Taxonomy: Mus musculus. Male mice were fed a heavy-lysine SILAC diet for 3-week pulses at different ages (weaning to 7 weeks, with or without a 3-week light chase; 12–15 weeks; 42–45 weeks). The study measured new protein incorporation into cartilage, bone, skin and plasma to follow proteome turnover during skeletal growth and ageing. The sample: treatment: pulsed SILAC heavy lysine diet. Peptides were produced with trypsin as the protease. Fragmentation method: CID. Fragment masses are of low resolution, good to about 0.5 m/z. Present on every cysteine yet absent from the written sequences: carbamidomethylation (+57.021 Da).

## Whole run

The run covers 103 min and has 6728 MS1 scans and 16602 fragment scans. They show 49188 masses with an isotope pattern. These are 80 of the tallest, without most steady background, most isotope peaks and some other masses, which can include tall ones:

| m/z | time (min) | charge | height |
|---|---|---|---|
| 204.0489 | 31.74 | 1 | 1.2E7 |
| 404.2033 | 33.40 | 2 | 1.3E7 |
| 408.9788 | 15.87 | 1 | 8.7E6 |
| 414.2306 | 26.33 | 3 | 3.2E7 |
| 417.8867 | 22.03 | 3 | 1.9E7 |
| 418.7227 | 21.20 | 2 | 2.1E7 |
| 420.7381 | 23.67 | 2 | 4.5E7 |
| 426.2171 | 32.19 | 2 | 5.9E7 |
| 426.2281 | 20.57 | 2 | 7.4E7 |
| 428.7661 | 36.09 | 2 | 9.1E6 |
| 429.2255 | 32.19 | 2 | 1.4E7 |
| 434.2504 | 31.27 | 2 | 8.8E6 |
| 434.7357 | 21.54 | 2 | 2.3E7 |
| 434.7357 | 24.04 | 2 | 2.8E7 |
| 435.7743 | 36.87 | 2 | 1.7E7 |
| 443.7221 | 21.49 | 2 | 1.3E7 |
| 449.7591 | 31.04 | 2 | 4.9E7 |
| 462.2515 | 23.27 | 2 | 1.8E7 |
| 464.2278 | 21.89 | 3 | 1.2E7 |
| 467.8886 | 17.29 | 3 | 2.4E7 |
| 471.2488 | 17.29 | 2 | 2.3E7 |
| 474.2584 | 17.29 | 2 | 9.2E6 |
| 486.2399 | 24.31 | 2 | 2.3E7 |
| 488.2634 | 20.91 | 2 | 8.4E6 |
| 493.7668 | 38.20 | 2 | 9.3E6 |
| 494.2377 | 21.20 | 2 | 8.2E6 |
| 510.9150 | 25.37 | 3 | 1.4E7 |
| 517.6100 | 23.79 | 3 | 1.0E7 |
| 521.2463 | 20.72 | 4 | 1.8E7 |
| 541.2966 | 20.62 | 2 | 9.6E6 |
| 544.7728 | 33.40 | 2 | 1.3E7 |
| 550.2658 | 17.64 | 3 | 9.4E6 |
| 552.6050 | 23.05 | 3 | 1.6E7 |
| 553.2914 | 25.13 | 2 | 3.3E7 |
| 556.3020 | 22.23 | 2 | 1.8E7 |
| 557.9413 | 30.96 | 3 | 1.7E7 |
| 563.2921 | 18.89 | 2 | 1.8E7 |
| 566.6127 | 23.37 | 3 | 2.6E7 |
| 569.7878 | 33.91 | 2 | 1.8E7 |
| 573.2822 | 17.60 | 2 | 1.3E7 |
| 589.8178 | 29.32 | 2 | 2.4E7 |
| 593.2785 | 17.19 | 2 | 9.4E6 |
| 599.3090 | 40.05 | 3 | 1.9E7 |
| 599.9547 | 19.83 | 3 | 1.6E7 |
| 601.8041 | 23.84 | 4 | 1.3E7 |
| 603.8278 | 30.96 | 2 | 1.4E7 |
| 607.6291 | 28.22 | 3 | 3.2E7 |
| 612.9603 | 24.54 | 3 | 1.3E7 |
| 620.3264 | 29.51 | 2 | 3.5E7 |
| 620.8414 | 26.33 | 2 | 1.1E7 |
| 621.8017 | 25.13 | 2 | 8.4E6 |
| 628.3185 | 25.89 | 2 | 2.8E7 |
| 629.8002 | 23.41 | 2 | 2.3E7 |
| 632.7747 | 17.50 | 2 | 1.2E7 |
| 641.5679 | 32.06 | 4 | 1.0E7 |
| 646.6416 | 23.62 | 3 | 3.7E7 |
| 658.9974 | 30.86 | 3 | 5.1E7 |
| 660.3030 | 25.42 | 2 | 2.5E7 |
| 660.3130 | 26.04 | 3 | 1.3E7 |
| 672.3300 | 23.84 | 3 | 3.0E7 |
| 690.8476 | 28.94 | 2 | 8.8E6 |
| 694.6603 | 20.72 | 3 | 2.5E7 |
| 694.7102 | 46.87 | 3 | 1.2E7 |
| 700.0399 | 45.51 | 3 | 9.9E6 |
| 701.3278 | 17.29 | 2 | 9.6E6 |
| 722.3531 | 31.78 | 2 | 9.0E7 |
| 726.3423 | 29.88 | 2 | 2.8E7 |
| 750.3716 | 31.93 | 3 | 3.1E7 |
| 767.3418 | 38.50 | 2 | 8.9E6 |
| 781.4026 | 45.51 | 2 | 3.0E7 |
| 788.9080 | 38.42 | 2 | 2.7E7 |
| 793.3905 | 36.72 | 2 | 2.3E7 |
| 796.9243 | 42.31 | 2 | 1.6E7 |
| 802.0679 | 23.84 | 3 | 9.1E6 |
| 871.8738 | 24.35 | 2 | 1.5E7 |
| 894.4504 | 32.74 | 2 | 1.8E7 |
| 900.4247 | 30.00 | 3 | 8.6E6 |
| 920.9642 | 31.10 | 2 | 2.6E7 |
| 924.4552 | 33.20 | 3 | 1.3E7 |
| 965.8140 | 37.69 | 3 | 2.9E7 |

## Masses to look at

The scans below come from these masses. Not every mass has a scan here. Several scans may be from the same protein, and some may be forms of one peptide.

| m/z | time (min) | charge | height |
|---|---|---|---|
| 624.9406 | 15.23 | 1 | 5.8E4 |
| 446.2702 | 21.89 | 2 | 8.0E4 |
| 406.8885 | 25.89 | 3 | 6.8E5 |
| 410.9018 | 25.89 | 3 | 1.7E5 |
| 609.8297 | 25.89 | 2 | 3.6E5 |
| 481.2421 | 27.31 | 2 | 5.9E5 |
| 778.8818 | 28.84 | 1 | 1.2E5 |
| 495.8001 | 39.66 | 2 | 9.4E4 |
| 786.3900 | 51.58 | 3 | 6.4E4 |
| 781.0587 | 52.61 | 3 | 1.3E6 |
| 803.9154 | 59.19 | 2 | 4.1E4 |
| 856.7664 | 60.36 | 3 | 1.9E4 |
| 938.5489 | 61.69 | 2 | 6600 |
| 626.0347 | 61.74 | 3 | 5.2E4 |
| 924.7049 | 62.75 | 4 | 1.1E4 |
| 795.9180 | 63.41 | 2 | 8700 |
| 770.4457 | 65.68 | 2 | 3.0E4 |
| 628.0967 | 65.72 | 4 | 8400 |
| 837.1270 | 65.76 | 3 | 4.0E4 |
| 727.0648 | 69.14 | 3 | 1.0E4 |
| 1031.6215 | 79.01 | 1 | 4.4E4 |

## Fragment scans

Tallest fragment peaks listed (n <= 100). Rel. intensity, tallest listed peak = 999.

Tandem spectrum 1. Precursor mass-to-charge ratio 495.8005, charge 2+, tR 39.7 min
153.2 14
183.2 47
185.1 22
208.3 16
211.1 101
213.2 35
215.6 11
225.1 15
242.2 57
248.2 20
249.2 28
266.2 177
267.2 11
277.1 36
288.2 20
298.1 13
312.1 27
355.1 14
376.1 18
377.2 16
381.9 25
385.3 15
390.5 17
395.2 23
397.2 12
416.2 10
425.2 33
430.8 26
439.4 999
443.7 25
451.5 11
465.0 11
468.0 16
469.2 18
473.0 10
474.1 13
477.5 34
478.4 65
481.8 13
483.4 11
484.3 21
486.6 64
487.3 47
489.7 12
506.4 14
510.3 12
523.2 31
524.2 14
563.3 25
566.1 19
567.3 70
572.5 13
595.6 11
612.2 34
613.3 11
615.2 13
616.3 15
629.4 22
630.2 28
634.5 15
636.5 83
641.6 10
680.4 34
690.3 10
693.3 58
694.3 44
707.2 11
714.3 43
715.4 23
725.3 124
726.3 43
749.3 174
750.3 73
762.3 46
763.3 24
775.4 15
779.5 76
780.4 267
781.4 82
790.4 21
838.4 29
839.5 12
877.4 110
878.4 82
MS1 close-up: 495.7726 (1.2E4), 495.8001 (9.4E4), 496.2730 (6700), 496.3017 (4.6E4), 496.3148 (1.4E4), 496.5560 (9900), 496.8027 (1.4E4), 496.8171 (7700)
Interpreted peaks:
183.2 a2
211.1 b2
248.2 y2-H2O
249.2 y2-NH3
266.2 y2
395.2 y3
439.4 y8++
523.2 y4
524.2 y4 13C
636.5 y5
693.3 y6
725.3 b7
726.3 b7 13C
780.4 y7
781.4 y7 13C
838.4 b8
839.5 b8 13C
877.4 y8
Proposed peptide: IPSGLQELK[Label:13C(6)] [99%]
Source protein: Asporin (Aspn, Q99MQ4)

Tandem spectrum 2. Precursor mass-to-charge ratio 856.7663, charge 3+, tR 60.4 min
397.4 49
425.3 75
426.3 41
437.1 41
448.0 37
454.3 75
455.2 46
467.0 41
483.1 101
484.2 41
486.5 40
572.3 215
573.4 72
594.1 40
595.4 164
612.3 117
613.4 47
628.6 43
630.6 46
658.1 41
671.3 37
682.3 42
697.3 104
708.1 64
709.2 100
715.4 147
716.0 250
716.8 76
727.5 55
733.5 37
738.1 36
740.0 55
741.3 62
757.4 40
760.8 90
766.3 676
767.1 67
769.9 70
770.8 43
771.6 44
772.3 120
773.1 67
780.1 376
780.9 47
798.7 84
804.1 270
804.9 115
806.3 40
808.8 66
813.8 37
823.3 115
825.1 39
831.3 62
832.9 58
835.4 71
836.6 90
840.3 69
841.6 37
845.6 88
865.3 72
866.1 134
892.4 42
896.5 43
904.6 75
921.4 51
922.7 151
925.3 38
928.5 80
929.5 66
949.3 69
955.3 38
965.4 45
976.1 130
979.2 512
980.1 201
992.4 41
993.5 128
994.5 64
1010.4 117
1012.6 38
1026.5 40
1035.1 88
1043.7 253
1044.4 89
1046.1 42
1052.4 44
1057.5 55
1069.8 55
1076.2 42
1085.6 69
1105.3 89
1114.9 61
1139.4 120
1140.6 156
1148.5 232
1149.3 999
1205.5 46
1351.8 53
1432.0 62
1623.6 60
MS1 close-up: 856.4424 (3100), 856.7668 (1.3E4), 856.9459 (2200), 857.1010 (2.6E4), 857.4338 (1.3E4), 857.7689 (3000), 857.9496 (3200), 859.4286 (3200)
Interpreted peaks:
425.3 y3
483.1 b5
484.2 b5 13C
572.3 y4
573.4 y4 13C
612.3 b6
613.4 b6 13C
671.3 y5
709.2 b7-NH3
715.4 y13++
766.3 y21+++
772.3 y6
773.1 y6 13C
780.1 y14++
804.1 y22+++
823.3 b8-NH3
836.6 y15++
840.3 b8
928.5 y8
979.2 y18++
992.4 b10-H2O
993.5 b10-NH3
994.5 b10-NH3 13C
1010.4 b10
1043.7 y19++
1057.5 y9
1139.4 b11
1148.5 y21++
Proposed peptide: SANPLENNGIEPGAFEGVTVFHIR [99%]
Source protein: Asporin (Aspn, Q99MQ4)

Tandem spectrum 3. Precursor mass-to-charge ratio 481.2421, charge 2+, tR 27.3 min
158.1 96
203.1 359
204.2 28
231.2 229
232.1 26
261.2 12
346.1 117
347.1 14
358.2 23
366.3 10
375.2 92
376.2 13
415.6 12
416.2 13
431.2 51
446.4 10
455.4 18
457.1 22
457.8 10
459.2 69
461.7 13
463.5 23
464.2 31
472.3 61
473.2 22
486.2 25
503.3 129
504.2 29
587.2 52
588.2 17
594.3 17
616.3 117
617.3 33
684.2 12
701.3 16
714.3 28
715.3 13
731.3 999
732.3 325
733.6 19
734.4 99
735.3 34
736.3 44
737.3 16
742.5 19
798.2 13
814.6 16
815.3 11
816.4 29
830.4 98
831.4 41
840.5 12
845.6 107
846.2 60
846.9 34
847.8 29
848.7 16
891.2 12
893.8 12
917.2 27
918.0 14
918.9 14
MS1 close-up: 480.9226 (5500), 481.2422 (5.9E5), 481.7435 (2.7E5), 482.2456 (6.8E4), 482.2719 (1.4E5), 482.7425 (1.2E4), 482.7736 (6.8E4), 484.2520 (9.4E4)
Interpreted peaks:
203.1 a2
231.2 b2
346.1 b3
358.2 y3-NH3
375.2 y3
376.2 y3 13C
431.2 a4
459.2 b4
472.3 precursor-H2O++
486.2 y4-NH3
503.3 y4
504.2 y4 13C
587.2 b5
588.2 b5 13C
616.3 y5
617.3 y5 13C
714.3 y6-NH3
715.3 y6-NH3 13C
731.3 y6
732.3 y6 13C
830.4 y7
831.4 y7 13C
Proposed peptide: MVDLQNNK [99%]
Source protein: Asporin (Aspn, Q99MQ4)

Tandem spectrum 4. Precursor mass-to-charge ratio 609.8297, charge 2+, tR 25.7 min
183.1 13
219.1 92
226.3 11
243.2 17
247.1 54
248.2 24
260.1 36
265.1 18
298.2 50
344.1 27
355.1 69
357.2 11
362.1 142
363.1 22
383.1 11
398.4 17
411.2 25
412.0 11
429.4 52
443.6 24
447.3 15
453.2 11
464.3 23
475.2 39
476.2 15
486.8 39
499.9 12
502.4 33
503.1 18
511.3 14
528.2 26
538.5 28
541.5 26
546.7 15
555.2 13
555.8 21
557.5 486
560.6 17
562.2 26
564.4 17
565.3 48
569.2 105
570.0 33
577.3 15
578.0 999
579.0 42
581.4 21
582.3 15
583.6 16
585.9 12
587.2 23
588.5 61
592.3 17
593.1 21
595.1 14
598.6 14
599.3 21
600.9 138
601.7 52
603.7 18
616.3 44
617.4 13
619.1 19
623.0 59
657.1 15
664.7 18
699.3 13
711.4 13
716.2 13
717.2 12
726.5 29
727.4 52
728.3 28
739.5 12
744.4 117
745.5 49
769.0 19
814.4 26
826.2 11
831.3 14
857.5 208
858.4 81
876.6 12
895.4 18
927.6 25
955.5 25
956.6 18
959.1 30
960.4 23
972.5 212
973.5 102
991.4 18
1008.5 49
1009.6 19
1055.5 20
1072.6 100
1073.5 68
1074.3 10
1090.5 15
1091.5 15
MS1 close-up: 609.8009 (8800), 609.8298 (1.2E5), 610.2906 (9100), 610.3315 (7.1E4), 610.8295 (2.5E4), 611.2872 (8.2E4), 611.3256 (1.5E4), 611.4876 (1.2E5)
Interpreted peaks:
219.1 a2
247.1 b2
260.1 y2
344.1 b3-H2O
362.1 b3
363.1 b3 13C
429.4 y7++
475.2 b4
476.2 b4 13C
486.8 y8++
502.4 y4
599.3 y5-NH3
600.9 precursor-H2O++
616.3 y5
617.4 y5 13C
727.4 y6-NH3
728.3 y6-NH3 13C
744.4 y6
745.5 y6 13C
814.4 b7-NH3
857.5 y7
858.4 y7 13C
955.5 y8-NH3
956.6 y8-NH3 13C
972.5 y8
973.5 y8 13C
1055.5 b9-NH3
1072.6 b9
1073.5 b9 13C
Proposed peptide: M[Oxidation]VDLQNNKIK [99%]
Source protein: Asporin (Aspn, Q99MQ4)

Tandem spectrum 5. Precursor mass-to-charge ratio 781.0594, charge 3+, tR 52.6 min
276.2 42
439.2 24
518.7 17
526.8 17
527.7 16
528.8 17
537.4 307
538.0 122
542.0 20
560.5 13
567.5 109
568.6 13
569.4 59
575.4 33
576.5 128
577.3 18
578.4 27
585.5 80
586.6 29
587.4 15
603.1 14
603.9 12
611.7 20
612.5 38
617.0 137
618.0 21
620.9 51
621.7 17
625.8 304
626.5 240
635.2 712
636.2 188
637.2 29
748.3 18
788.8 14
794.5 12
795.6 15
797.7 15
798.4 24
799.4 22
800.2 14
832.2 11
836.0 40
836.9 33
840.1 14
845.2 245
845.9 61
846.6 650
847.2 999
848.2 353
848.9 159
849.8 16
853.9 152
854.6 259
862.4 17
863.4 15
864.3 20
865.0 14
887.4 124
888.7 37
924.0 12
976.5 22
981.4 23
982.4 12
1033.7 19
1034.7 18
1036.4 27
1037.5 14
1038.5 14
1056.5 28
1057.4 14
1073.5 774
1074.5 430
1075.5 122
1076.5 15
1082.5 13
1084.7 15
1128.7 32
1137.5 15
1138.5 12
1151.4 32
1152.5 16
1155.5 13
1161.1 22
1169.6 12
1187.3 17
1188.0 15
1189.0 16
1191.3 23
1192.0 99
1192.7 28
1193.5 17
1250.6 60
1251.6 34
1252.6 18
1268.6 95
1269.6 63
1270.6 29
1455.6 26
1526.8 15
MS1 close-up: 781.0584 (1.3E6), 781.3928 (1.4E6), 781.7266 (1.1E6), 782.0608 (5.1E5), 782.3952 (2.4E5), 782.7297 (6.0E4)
Interpreted peaks:
276.2 y2
537.4 y9++
538.0 y4
576.5 b11-H2O++
585.5 b11++
617.0 y5-H2O
618.0 y5-H2O 13C
625.8 b12-H2O++
635.2 y5
636.2 y5 13C
853.9 b16++
976.5 y8
981.4 b9
982.4 b9 13C
1056.5 y9-NH3
1057.4 y9-NH3 13C
1073.5 y9
1074.5 y9 13C
1151.4 b11-H2O
1152.5 b11-H2O 13C
1250.6 b12-H2O
1251.6 b12-H2O 13C
1268.6 b12
1269.6 b12 13C
1455.6 y13-H2O
Proposed peptide: VVHCSDLGLTSVPNNIPFDTR [99%]
Source protein: Asporin (Aspn, Q99MQ4)

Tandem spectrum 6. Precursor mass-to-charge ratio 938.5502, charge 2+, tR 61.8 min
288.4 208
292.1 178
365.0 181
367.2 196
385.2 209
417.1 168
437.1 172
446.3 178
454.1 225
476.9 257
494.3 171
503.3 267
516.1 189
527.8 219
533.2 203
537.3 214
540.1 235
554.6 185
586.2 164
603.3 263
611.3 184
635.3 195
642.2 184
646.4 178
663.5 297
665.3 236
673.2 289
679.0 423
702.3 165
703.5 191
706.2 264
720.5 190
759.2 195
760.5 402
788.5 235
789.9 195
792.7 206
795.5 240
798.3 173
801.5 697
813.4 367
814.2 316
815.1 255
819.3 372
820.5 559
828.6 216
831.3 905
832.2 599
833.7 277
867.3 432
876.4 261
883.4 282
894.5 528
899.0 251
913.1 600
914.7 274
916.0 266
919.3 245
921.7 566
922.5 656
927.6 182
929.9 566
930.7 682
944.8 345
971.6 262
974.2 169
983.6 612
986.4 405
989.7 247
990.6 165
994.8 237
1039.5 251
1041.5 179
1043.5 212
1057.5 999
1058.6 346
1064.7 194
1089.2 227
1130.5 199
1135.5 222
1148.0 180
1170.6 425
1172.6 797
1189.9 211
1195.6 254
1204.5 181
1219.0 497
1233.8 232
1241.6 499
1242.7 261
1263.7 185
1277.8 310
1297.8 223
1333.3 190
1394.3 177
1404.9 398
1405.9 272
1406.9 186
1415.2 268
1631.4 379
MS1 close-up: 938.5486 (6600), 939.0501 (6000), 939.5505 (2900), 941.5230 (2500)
Interpreted peaks:
454.1 b5-H2O
586.2 y5-NH3 or y10++
603.3 y5
635.3 b6
706.2 b7
813.4 y7-H2O
819.3 b8
831.3 y7
832.2 y7 13C
929.9 precursor-H2O++
1039.5 y9-H2O
1057.5 y9
1058.6 y9 13C
1170.6 y10
1241.6 y11
1242.7 y11 13C
1404.9 y12
1405.9 y12 13C
Proposed peptide: GLTSLYALILNNNKLTK [99%]
Source protein: Asporin (Aspn, Q99MQ4)

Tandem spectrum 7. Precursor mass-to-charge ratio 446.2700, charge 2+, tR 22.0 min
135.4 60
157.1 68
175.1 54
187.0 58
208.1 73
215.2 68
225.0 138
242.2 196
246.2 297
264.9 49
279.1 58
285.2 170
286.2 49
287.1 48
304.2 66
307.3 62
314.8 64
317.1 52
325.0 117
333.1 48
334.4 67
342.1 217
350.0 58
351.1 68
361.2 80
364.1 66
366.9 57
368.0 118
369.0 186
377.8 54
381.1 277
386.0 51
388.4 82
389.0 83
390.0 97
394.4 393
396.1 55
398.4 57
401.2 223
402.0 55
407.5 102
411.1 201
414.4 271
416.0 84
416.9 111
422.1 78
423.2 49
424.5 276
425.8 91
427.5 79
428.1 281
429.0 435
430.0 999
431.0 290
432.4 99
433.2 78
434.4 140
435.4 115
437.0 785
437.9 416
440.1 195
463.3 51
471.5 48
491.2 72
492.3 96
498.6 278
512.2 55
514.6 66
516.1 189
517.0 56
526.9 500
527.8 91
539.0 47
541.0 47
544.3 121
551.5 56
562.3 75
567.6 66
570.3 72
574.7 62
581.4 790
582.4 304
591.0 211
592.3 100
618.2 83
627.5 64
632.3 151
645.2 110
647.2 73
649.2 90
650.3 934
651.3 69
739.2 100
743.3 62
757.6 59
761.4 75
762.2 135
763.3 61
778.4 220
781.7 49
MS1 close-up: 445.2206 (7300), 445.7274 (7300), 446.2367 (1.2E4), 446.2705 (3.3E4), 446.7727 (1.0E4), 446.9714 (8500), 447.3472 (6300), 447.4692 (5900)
Interpreted peaks:
225.0 b2-NH3
242.2 b2
401.2 y3
437.0 precursor-H2O++
491.2 b4
516.1 y4
517.0 y4 13C
592.3 b5
632.3 y5-H2O
650.3 y5
651.3 y5 13C
761.4 y6-NH3
778.4 y6
Proposed peptide: IQK[Label:13C(6)]DTFK[Label:13C(6)] [99%]
Source protein: Asporin (Aspn, Q99MQ4)

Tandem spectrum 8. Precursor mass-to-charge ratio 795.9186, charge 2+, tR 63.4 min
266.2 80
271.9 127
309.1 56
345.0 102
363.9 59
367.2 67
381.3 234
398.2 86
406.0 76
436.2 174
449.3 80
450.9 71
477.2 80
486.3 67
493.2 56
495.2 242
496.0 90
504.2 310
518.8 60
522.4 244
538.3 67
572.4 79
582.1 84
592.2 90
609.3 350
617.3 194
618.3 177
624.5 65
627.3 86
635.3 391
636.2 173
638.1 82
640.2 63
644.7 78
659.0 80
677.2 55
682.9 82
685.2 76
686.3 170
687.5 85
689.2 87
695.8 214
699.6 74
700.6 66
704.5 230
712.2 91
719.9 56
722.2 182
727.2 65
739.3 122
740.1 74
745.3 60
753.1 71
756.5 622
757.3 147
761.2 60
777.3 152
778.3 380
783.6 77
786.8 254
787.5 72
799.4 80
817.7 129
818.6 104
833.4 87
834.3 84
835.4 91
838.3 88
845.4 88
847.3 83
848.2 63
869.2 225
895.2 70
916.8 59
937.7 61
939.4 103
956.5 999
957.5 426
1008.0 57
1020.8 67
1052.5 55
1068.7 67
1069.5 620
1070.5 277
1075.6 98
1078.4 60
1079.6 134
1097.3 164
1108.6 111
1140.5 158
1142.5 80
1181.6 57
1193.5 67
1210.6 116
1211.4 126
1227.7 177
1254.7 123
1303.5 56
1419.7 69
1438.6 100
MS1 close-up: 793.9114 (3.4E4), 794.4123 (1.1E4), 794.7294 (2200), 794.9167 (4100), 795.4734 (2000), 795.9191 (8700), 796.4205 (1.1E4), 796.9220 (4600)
Interpreted peaks:
266.2 y2-H2O
381.3 y3
477.2 y4-H2O
495.2 y4
496.0 y4 13C
504.2 b5-H2O
522.4 b5
592.2 y5-NH3
609.3 y5
617.3 b6-H2O
635.3 b6
636.2 b6 13C
695.8 y12++
722.2 b7
739.3 y6-NH3
756.5 y6
757.3 y6 13C
786.8 precursor-H2O++
835.4 b8
869.2 y7
939.4 y8-NH3
956.5 y8
957.5 y8 13C
1052.5 y9-NH3
1069.5 y9
1070.5 y9 13C
1078.4 b10-H2O
1079.6 b10-NH3
1140.5 y10
1193.5 b11-NH3
1210.6 b11
1227.7 y11
1438.6 b13
Proposed peptide: SLYSAISLFNNPMK[Label:13C(6)] [99%]
Source protein: Asporin (Aspn, Q99MQ4)

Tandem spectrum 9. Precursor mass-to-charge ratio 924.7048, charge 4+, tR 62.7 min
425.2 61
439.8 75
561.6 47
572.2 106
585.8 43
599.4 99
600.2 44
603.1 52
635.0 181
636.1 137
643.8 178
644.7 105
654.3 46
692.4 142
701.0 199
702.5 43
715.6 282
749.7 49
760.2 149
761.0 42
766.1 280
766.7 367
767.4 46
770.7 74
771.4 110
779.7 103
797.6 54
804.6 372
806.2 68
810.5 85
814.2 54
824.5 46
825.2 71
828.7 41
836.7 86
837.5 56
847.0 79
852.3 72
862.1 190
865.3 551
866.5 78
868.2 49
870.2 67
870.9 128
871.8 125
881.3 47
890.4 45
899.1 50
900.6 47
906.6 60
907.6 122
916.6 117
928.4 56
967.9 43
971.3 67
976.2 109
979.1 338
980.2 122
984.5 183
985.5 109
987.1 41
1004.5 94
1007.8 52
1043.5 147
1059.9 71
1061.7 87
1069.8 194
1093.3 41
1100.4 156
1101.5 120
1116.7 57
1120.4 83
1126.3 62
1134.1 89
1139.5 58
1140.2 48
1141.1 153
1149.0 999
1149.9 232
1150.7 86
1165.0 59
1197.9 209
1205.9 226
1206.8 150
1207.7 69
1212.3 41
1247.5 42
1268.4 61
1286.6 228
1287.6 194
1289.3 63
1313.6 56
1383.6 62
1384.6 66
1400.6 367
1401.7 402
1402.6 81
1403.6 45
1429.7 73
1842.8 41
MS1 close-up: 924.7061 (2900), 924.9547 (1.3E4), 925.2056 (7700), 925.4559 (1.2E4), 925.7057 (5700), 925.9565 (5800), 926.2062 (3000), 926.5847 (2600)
Compared with scan 2, the neutral mass is about 1127.51 Da heavier. Shared peaks include scan 2's y3, y4, y8, y13++, y15++, y18++, y19++ and y22+++.
Interpreted peaks:
425.2 y3
572.2 y4
643.8 b12++
654.3 y5-NH3
701.0 b13++
715.6 y13++
804.6 y22+++
836.7 y15++
852.3 b8
865.3 y16++
928.4 y8
979.1 y18++
984.5 b18++
1043.5 y19++
1069.8 b20++
1100.4 y20++
1134.1 b21++
1149.0 y21++
1205.9 y22++
1286.6 b12
1287.6 b12 13C
1383.6 b13-NH3
1384.6 b26++
1400.6 b13
1401.7 b13 13C
1429.7 y13
Proposed peptide: GM[Oxidation]NALHVLEM[Oxidation]SANPLENNGIEPGAFEGVTVFHIR [98%]
Source protein: Asporin (Aspn, Q99MQ4)

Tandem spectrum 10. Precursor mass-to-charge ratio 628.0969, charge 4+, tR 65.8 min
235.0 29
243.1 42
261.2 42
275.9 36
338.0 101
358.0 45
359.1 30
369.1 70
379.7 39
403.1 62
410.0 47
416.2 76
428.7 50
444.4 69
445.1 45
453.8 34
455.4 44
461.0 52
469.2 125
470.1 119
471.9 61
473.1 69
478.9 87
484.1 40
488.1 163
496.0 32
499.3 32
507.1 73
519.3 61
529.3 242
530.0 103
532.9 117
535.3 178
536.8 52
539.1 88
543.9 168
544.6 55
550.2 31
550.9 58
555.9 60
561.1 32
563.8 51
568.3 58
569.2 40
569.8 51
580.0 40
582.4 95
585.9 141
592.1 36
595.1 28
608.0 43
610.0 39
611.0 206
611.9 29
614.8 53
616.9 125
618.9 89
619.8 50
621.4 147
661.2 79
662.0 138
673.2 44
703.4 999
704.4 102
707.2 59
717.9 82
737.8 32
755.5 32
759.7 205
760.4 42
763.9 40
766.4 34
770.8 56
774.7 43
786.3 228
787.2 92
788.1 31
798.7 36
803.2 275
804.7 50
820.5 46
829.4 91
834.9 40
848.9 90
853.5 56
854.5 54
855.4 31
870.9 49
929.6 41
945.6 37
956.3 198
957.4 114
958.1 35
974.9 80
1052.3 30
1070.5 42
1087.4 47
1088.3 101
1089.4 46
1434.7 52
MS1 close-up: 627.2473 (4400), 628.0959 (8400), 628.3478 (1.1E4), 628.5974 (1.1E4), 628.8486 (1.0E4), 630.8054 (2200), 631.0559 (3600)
Interpreted peaks:
469.2 y12+++
488.1 b4-H2O or b9-H2O++
529.3 y9++
585.9 y10++
621.4 y11++
703.4 y12++
717.9 b13-H2O++ or y19+++
759.7 y13++
786.3 b7-H2O
787.2 b7-H2O 13C
803.2 y14++
853.5 y15++
Proposed peptide: ENDFKGLTSLYALILNNNKLTK [99%]
Source protein: Asporin (Aspn, Q99MQ4)

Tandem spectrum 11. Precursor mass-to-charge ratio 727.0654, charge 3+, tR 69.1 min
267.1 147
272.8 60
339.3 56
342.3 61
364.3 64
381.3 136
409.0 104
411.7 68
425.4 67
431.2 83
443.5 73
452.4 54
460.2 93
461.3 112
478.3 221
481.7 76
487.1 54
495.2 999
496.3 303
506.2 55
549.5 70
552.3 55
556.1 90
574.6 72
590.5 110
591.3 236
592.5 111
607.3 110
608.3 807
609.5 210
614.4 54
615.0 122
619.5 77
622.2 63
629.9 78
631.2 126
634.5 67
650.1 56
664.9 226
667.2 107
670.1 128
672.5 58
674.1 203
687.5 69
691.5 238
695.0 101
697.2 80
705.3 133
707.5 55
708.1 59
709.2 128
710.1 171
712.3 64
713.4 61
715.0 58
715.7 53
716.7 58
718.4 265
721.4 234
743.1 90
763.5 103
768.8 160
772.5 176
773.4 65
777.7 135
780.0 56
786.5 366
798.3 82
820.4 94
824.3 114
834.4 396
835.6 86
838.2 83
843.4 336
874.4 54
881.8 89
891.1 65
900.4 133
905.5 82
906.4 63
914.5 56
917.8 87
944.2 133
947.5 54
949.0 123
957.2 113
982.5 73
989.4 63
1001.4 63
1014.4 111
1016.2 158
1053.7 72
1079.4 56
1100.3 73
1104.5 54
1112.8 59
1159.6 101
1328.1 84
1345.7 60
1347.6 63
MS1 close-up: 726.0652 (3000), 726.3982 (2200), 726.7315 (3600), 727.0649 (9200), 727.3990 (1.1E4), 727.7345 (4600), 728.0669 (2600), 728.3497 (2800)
Interpreted peaks:
267.1 y2
381.3 y3
495.2 y4
496.3 y4 13C
506.2 b4
591.3 y10++ or y5-NH3
608.3 y5
622.2 b5-H2O
697.2 b6
721.4 y6
786.5 b14++
834.4 y7
835.6 y7 13C
843.4 b15++
905.5 y8
957.2 b17++
1345.7 b12
Proposed peptide: ENDFK[Label:13C(6)]GLTSLYALILNNNK[Label:13C(6)] [98%]
Source protein: Asporin (Aspn, Q99MQ4)

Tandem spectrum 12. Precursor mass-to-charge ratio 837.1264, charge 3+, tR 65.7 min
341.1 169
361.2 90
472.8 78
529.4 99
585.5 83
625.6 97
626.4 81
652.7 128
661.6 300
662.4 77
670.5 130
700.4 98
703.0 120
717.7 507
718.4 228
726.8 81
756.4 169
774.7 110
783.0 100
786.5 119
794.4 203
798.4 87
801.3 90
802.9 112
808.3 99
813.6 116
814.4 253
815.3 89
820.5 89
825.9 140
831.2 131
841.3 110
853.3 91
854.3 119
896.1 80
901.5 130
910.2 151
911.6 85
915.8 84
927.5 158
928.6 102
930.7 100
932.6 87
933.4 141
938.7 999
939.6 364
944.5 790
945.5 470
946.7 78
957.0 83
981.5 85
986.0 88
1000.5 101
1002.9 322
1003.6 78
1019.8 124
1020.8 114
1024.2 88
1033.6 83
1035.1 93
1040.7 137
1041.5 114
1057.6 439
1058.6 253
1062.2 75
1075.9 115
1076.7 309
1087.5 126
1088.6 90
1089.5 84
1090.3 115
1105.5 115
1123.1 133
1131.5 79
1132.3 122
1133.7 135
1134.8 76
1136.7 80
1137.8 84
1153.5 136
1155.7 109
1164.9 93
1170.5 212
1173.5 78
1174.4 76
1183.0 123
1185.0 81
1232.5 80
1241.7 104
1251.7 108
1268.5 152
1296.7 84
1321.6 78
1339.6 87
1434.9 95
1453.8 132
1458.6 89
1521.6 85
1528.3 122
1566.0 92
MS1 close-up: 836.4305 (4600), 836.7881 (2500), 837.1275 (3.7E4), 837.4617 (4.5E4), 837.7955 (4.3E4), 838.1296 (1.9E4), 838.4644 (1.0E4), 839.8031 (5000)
The same neutral mass as scan 10, at another charge and at about the same time. Shared peaks include scan 10's y9++, y12++ and y14++.
Interpreted peaks:
361.2 y3
472.8 y8++
529.4 y9++
670.5 b12++
703.0 y12++
717.7 y19+++ or b13-H2O++
726.8 b13++
802.9 y14++
814.4 y7-NH3
815.3 y7-NH3 13C
910.2 y16++
927.5 y8-NH3
928.6 y8-NH3 13C
938.7 y17++
944.5 y8
945.5 y8 13C
1002.9 y18++
1057.6 y9
1058.6 y9 13C
1087.5 b10-H2O
1088.6 b10-H2O 13C
1105.5 b10
1131.5 b20++
1133.7 y20++
1170.5 y10
1241.7 y11
1268.5 b11
1321.6 b12-H2O
1339.6 b12
Proposed peptide: ENDFKGLTSLYALILNNNKLTK [99%]
Source protein: Asporin (Aspn, Q99MQ4)

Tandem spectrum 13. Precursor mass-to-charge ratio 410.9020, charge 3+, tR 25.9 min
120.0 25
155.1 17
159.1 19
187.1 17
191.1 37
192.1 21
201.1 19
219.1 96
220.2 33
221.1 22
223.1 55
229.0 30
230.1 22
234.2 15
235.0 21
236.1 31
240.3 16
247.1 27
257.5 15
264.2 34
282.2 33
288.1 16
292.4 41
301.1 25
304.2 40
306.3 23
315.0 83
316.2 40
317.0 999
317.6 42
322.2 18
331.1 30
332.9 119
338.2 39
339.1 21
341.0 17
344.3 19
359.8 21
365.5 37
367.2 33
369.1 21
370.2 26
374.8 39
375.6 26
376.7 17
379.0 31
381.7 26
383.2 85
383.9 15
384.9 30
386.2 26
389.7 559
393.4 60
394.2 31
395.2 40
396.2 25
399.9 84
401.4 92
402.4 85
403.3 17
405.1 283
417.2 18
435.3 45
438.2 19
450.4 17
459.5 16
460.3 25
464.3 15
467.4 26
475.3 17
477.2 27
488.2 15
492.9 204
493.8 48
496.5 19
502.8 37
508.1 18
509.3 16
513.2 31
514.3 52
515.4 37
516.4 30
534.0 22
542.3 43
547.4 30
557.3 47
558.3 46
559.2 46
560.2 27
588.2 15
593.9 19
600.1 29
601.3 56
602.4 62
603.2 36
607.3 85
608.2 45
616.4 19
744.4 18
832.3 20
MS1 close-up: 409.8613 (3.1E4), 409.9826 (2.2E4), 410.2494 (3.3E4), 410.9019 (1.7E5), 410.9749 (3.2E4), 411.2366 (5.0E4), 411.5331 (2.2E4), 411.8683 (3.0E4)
Interpreted peaks:
219.1 a2
247.1 b2
315.0 y5++
383.2 y3-NH3
405.1 precursor-H2O+++
492.9 y8++
Proposed peptide: M[Oxidation]VDLQNNK[Label:13C(6)]IK[Label:13C(6)] [99%]
Source protein: Asporin (Aspn, Q99MQ4)

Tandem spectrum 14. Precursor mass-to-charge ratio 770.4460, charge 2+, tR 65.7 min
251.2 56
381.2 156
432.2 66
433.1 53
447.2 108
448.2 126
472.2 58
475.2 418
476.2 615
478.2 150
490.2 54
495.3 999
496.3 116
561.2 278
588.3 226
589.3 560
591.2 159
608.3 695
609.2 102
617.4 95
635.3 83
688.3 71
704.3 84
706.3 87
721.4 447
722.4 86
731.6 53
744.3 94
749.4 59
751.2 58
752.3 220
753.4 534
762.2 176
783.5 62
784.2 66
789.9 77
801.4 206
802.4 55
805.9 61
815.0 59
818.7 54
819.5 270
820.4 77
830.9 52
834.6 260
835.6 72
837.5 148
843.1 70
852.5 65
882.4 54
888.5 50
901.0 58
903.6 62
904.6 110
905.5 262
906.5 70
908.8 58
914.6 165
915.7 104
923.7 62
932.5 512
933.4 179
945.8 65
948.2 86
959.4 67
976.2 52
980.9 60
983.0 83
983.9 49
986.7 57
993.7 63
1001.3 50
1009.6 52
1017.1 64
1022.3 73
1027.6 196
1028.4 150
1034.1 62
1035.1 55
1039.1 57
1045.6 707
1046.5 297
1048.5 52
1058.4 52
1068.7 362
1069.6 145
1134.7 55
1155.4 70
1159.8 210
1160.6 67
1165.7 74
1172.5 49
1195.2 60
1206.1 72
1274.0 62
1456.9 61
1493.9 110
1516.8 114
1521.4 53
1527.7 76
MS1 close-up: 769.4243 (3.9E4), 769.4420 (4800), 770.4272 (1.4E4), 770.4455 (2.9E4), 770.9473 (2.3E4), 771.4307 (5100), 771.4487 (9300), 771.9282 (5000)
Compared with scan 11, the neutral mass is about 639.30 Da lighter. Shared peaks include that scan's y3, y4, y5, y6, y7 and y8. Moved by the same mass: that scan's b12 to 706.3 (b7 here).
Interpreted peaks:
381.2 y3
472.2 b5
478.2 y4-NH3
495.3 y4
496.3 y4 13C
591.2 y10++ or y5-NH3
608.3 y5
609.2 y5 13C
617.4 b6-H2O
635.3 b6
704.3 y6-NH3
706.3 b7
721.4 y6
722.4 y6 13C
801.4 b8-H2O
802.4 b8-H2O 13C
819.5 b8
820.4 b8 13C
834.6 y7
835.6 y7 13C
888.5 y8-NH3
905.5 y8
906.5 y8 13C
932.5 b9
933.4 b9 13C
1027.6 b10-H2O
1028.4 b10-H2O 13C
1045.6 b10
1046.5 b10 13C
1068.7 y9
1069.6 y9 13C
1159.8 b11
1160.6 b11 13C
Proposed peptide: GLTSLYALILNNNK[Label:13C(6)] [99%]
Source protein: Asporin (Aspn, Q99MQ4)

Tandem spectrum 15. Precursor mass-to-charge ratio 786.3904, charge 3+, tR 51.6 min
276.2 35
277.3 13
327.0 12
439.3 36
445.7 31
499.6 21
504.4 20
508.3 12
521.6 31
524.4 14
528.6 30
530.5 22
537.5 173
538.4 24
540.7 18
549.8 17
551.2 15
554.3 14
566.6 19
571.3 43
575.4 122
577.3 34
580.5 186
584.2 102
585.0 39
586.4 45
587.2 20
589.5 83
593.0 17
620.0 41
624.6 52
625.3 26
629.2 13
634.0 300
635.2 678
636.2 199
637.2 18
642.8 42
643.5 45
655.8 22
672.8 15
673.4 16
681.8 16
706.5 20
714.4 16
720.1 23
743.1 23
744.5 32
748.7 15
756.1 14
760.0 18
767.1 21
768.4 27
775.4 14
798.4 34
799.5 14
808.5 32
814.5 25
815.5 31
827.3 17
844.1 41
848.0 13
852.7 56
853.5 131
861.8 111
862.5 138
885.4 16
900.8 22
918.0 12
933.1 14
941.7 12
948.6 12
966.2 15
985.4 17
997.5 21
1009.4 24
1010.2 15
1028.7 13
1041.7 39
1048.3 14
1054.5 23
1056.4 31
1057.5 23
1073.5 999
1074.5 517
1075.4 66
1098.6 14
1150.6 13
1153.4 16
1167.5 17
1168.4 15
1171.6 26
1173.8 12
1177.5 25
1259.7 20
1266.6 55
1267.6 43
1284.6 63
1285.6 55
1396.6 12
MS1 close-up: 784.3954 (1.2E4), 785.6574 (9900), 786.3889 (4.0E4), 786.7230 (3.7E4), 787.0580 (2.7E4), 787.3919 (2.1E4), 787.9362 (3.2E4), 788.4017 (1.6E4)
Against scan 5, this peptide measures about 15.99 Da heavier. Recurring here: scan 5's y2, y5, y9 and y9++. Moved by the same mass, divided by the ion's charge: that scan's b9 to 997.5, b12 to 1284.6, b16++ to 861.8.
Interpreted peaks:
276.2 y2
537.5 y9++
584.2 b11-H2O++
634.0 b12-H2O++
635.2 y5
636.2 y5 13C
642.8 b12++
861.8 b16++
862.5 y7
997.5 b9
1041.7 b19++
1073.5 y9
1074.5 y9 13C
1266.6 b12-H2O
1267.6 b12-H2O 13C
1284.6 b12
1285.6 b12 13C
Proposed peptide: VVH[Oxidation]CSDLGLTSVPNNIPFDTR [70%]
Source protein: Asporin (Aspn, Q99MQ4), if the peptide is right

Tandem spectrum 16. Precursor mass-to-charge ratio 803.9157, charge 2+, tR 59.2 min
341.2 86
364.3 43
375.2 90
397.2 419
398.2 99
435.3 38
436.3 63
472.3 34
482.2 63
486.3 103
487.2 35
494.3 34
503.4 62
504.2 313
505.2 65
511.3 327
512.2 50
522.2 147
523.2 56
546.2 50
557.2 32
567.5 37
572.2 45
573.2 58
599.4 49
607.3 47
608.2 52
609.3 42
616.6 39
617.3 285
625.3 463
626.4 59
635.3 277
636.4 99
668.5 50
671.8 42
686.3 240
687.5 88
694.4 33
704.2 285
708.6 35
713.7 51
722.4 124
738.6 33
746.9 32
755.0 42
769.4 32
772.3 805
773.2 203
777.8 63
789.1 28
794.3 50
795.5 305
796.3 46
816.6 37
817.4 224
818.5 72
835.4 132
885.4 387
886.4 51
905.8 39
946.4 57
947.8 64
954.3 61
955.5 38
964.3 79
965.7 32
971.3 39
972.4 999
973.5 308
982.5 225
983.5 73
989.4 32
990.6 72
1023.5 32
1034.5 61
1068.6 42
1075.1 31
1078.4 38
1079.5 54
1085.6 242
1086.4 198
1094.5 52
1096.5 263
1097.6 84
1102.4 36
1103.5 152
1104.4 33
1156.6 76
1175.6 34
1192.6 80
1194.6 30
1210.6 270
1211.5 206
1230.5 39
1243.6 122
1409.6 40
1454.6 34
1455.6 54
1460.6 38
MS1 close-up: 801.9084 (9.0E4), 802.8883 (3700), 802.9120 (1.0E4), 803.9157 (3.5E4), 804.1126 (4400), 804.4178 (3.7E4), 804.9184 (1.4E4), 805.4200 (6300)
Compared with scan 8, the neutral mass is about 15.99 Da heavier. Shared peaks include scan 8's b5, b6, b7, b8 and b11. Moved by the same mass: scan 8's b13 to 1454.6, y3 to 397.2, y4 to 511.3, y5 to 625.3, y6 to 772.3.
Interpreted peaks:
364.3 b3
397.2 y3
398.2 y3 13C
504.2 b5-H2O
505.2 b5-H2O 13C
511.3 y4
512.2 y4 13C
522.2 b5
523.2 b5 13C
617.3 b6-H2O
625.3 y5
626.4 y5 13C
635.3 b6
636.4 b6 13C
704.2 y12++ or b7-H2O
722.4 b7
772.3 y6
773.2 y6 13C
817.4 b8-H2O
818.5 b8-H2O 13C
835.4 b8
885.4 y7
886.4 y7 13C
972.4 y8
973.5 y8 13C
982.5 b9
983.5 b9 13C
1078.4 b10-H2O
1079.5 b10-NH3
1085.6 y9
1086.4 y9 13C
1096.5 b10
1097.6 b10 13C
1156.6 y10
1192.6 b11-H2O
1210.6 b11
1211.5 b11 13C
1243.6 y11
1454.6 b13
Proposed peptide: SLYSAISLFNNPM[Oxidation]K[Label:13C(6)] [65%]; or SLYSAISLFNNP[Oxidation]MK[Label:13C(6)] [35%]
Same sequence; the site is what is uncertain.
Source protein: Asporin (Aspn, Q99MQ4)

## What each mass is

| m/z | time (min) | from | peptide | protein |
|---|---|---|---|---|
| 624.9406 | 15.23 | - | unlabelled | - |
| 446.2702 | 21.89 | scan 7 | IQK[Label:13C(6)]DTFK[Label:13C(6)] | Aspn |
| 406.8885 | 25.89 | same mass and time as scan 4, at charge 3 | M[Oxidation]VDLQNNKIK | Aspn |
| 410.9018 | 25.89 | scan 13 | M[Oxidation]VDLQNNK[Label:13C(6)]IK[Label:13C(6)] | Aspn |
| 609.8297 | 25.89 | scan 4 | M[Oxidation]VDLQNNKIK | Aspn |
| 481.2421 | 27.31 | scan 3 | MVDLQNNK | Aspn |
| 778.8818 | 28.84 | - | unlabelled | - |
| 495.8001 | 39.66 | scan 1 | IPSGLQELK[Label:13C(6)] | Aspn |
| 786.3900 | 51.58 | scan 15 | VVH[Oxidation]CSDLGLTSVPNNIPFDTR (uncertain) | Aspn, if the peptide is right |
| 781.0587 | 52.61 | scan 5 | VVHCSDLGLTSVPNNIPFDTR | Aspn |
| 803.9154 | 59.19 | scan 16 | SLYSAISLFNNPM[Oxidation]K[Label:13C(6)] (site uncertain) | Aspn |
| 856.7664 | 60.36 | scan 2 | SANPLENNGIEPGAFEGVTVFHIR | Aspn |
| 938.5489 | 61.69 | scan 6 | GLTSLYALILNNNKLTK | Aspn |
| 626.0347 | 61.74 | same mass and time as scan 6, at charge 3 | GLTSLYALILNNNKLTK | Aspn |
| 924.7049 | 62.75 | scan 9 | GM[Oxidation]NALHVLEM[Oxidation]SANPLENNGIEPGAFEGVTVFHIR | Aspn |
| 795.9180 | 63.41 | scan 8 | SLYSAISLFNNPMK[Label:13C(6)] | Aspn |
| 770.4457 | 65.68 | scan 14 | GLTSLYALILNNNK[Label:13C(6)] | Aspn |
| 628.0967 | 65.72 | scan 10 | ENDFKGLTSLYALILNNNKLTK | Aspn |
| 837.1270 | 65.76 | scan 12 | ENDFKGLTSLYALILNNNKLTK | Aspn |
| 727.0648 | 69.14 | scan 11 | ENDFK[Label:13C(6)]GLTSLYALILNNNK[Label:13C(6)] | Aspn |
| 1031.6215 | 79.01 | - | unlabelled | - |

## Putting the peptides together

- Scans 1, 2, 3, 4, 5, 6, 7, 8, 9, 10, 11, 12, 13, 14 and 16: 12 peptides of Asporin (Aspn, Q99MQ4). These scans cover residues 78-108, 112-133, 179-219, 297-305 and 335-348 of its 373 residues. Scan 15 may belong here too.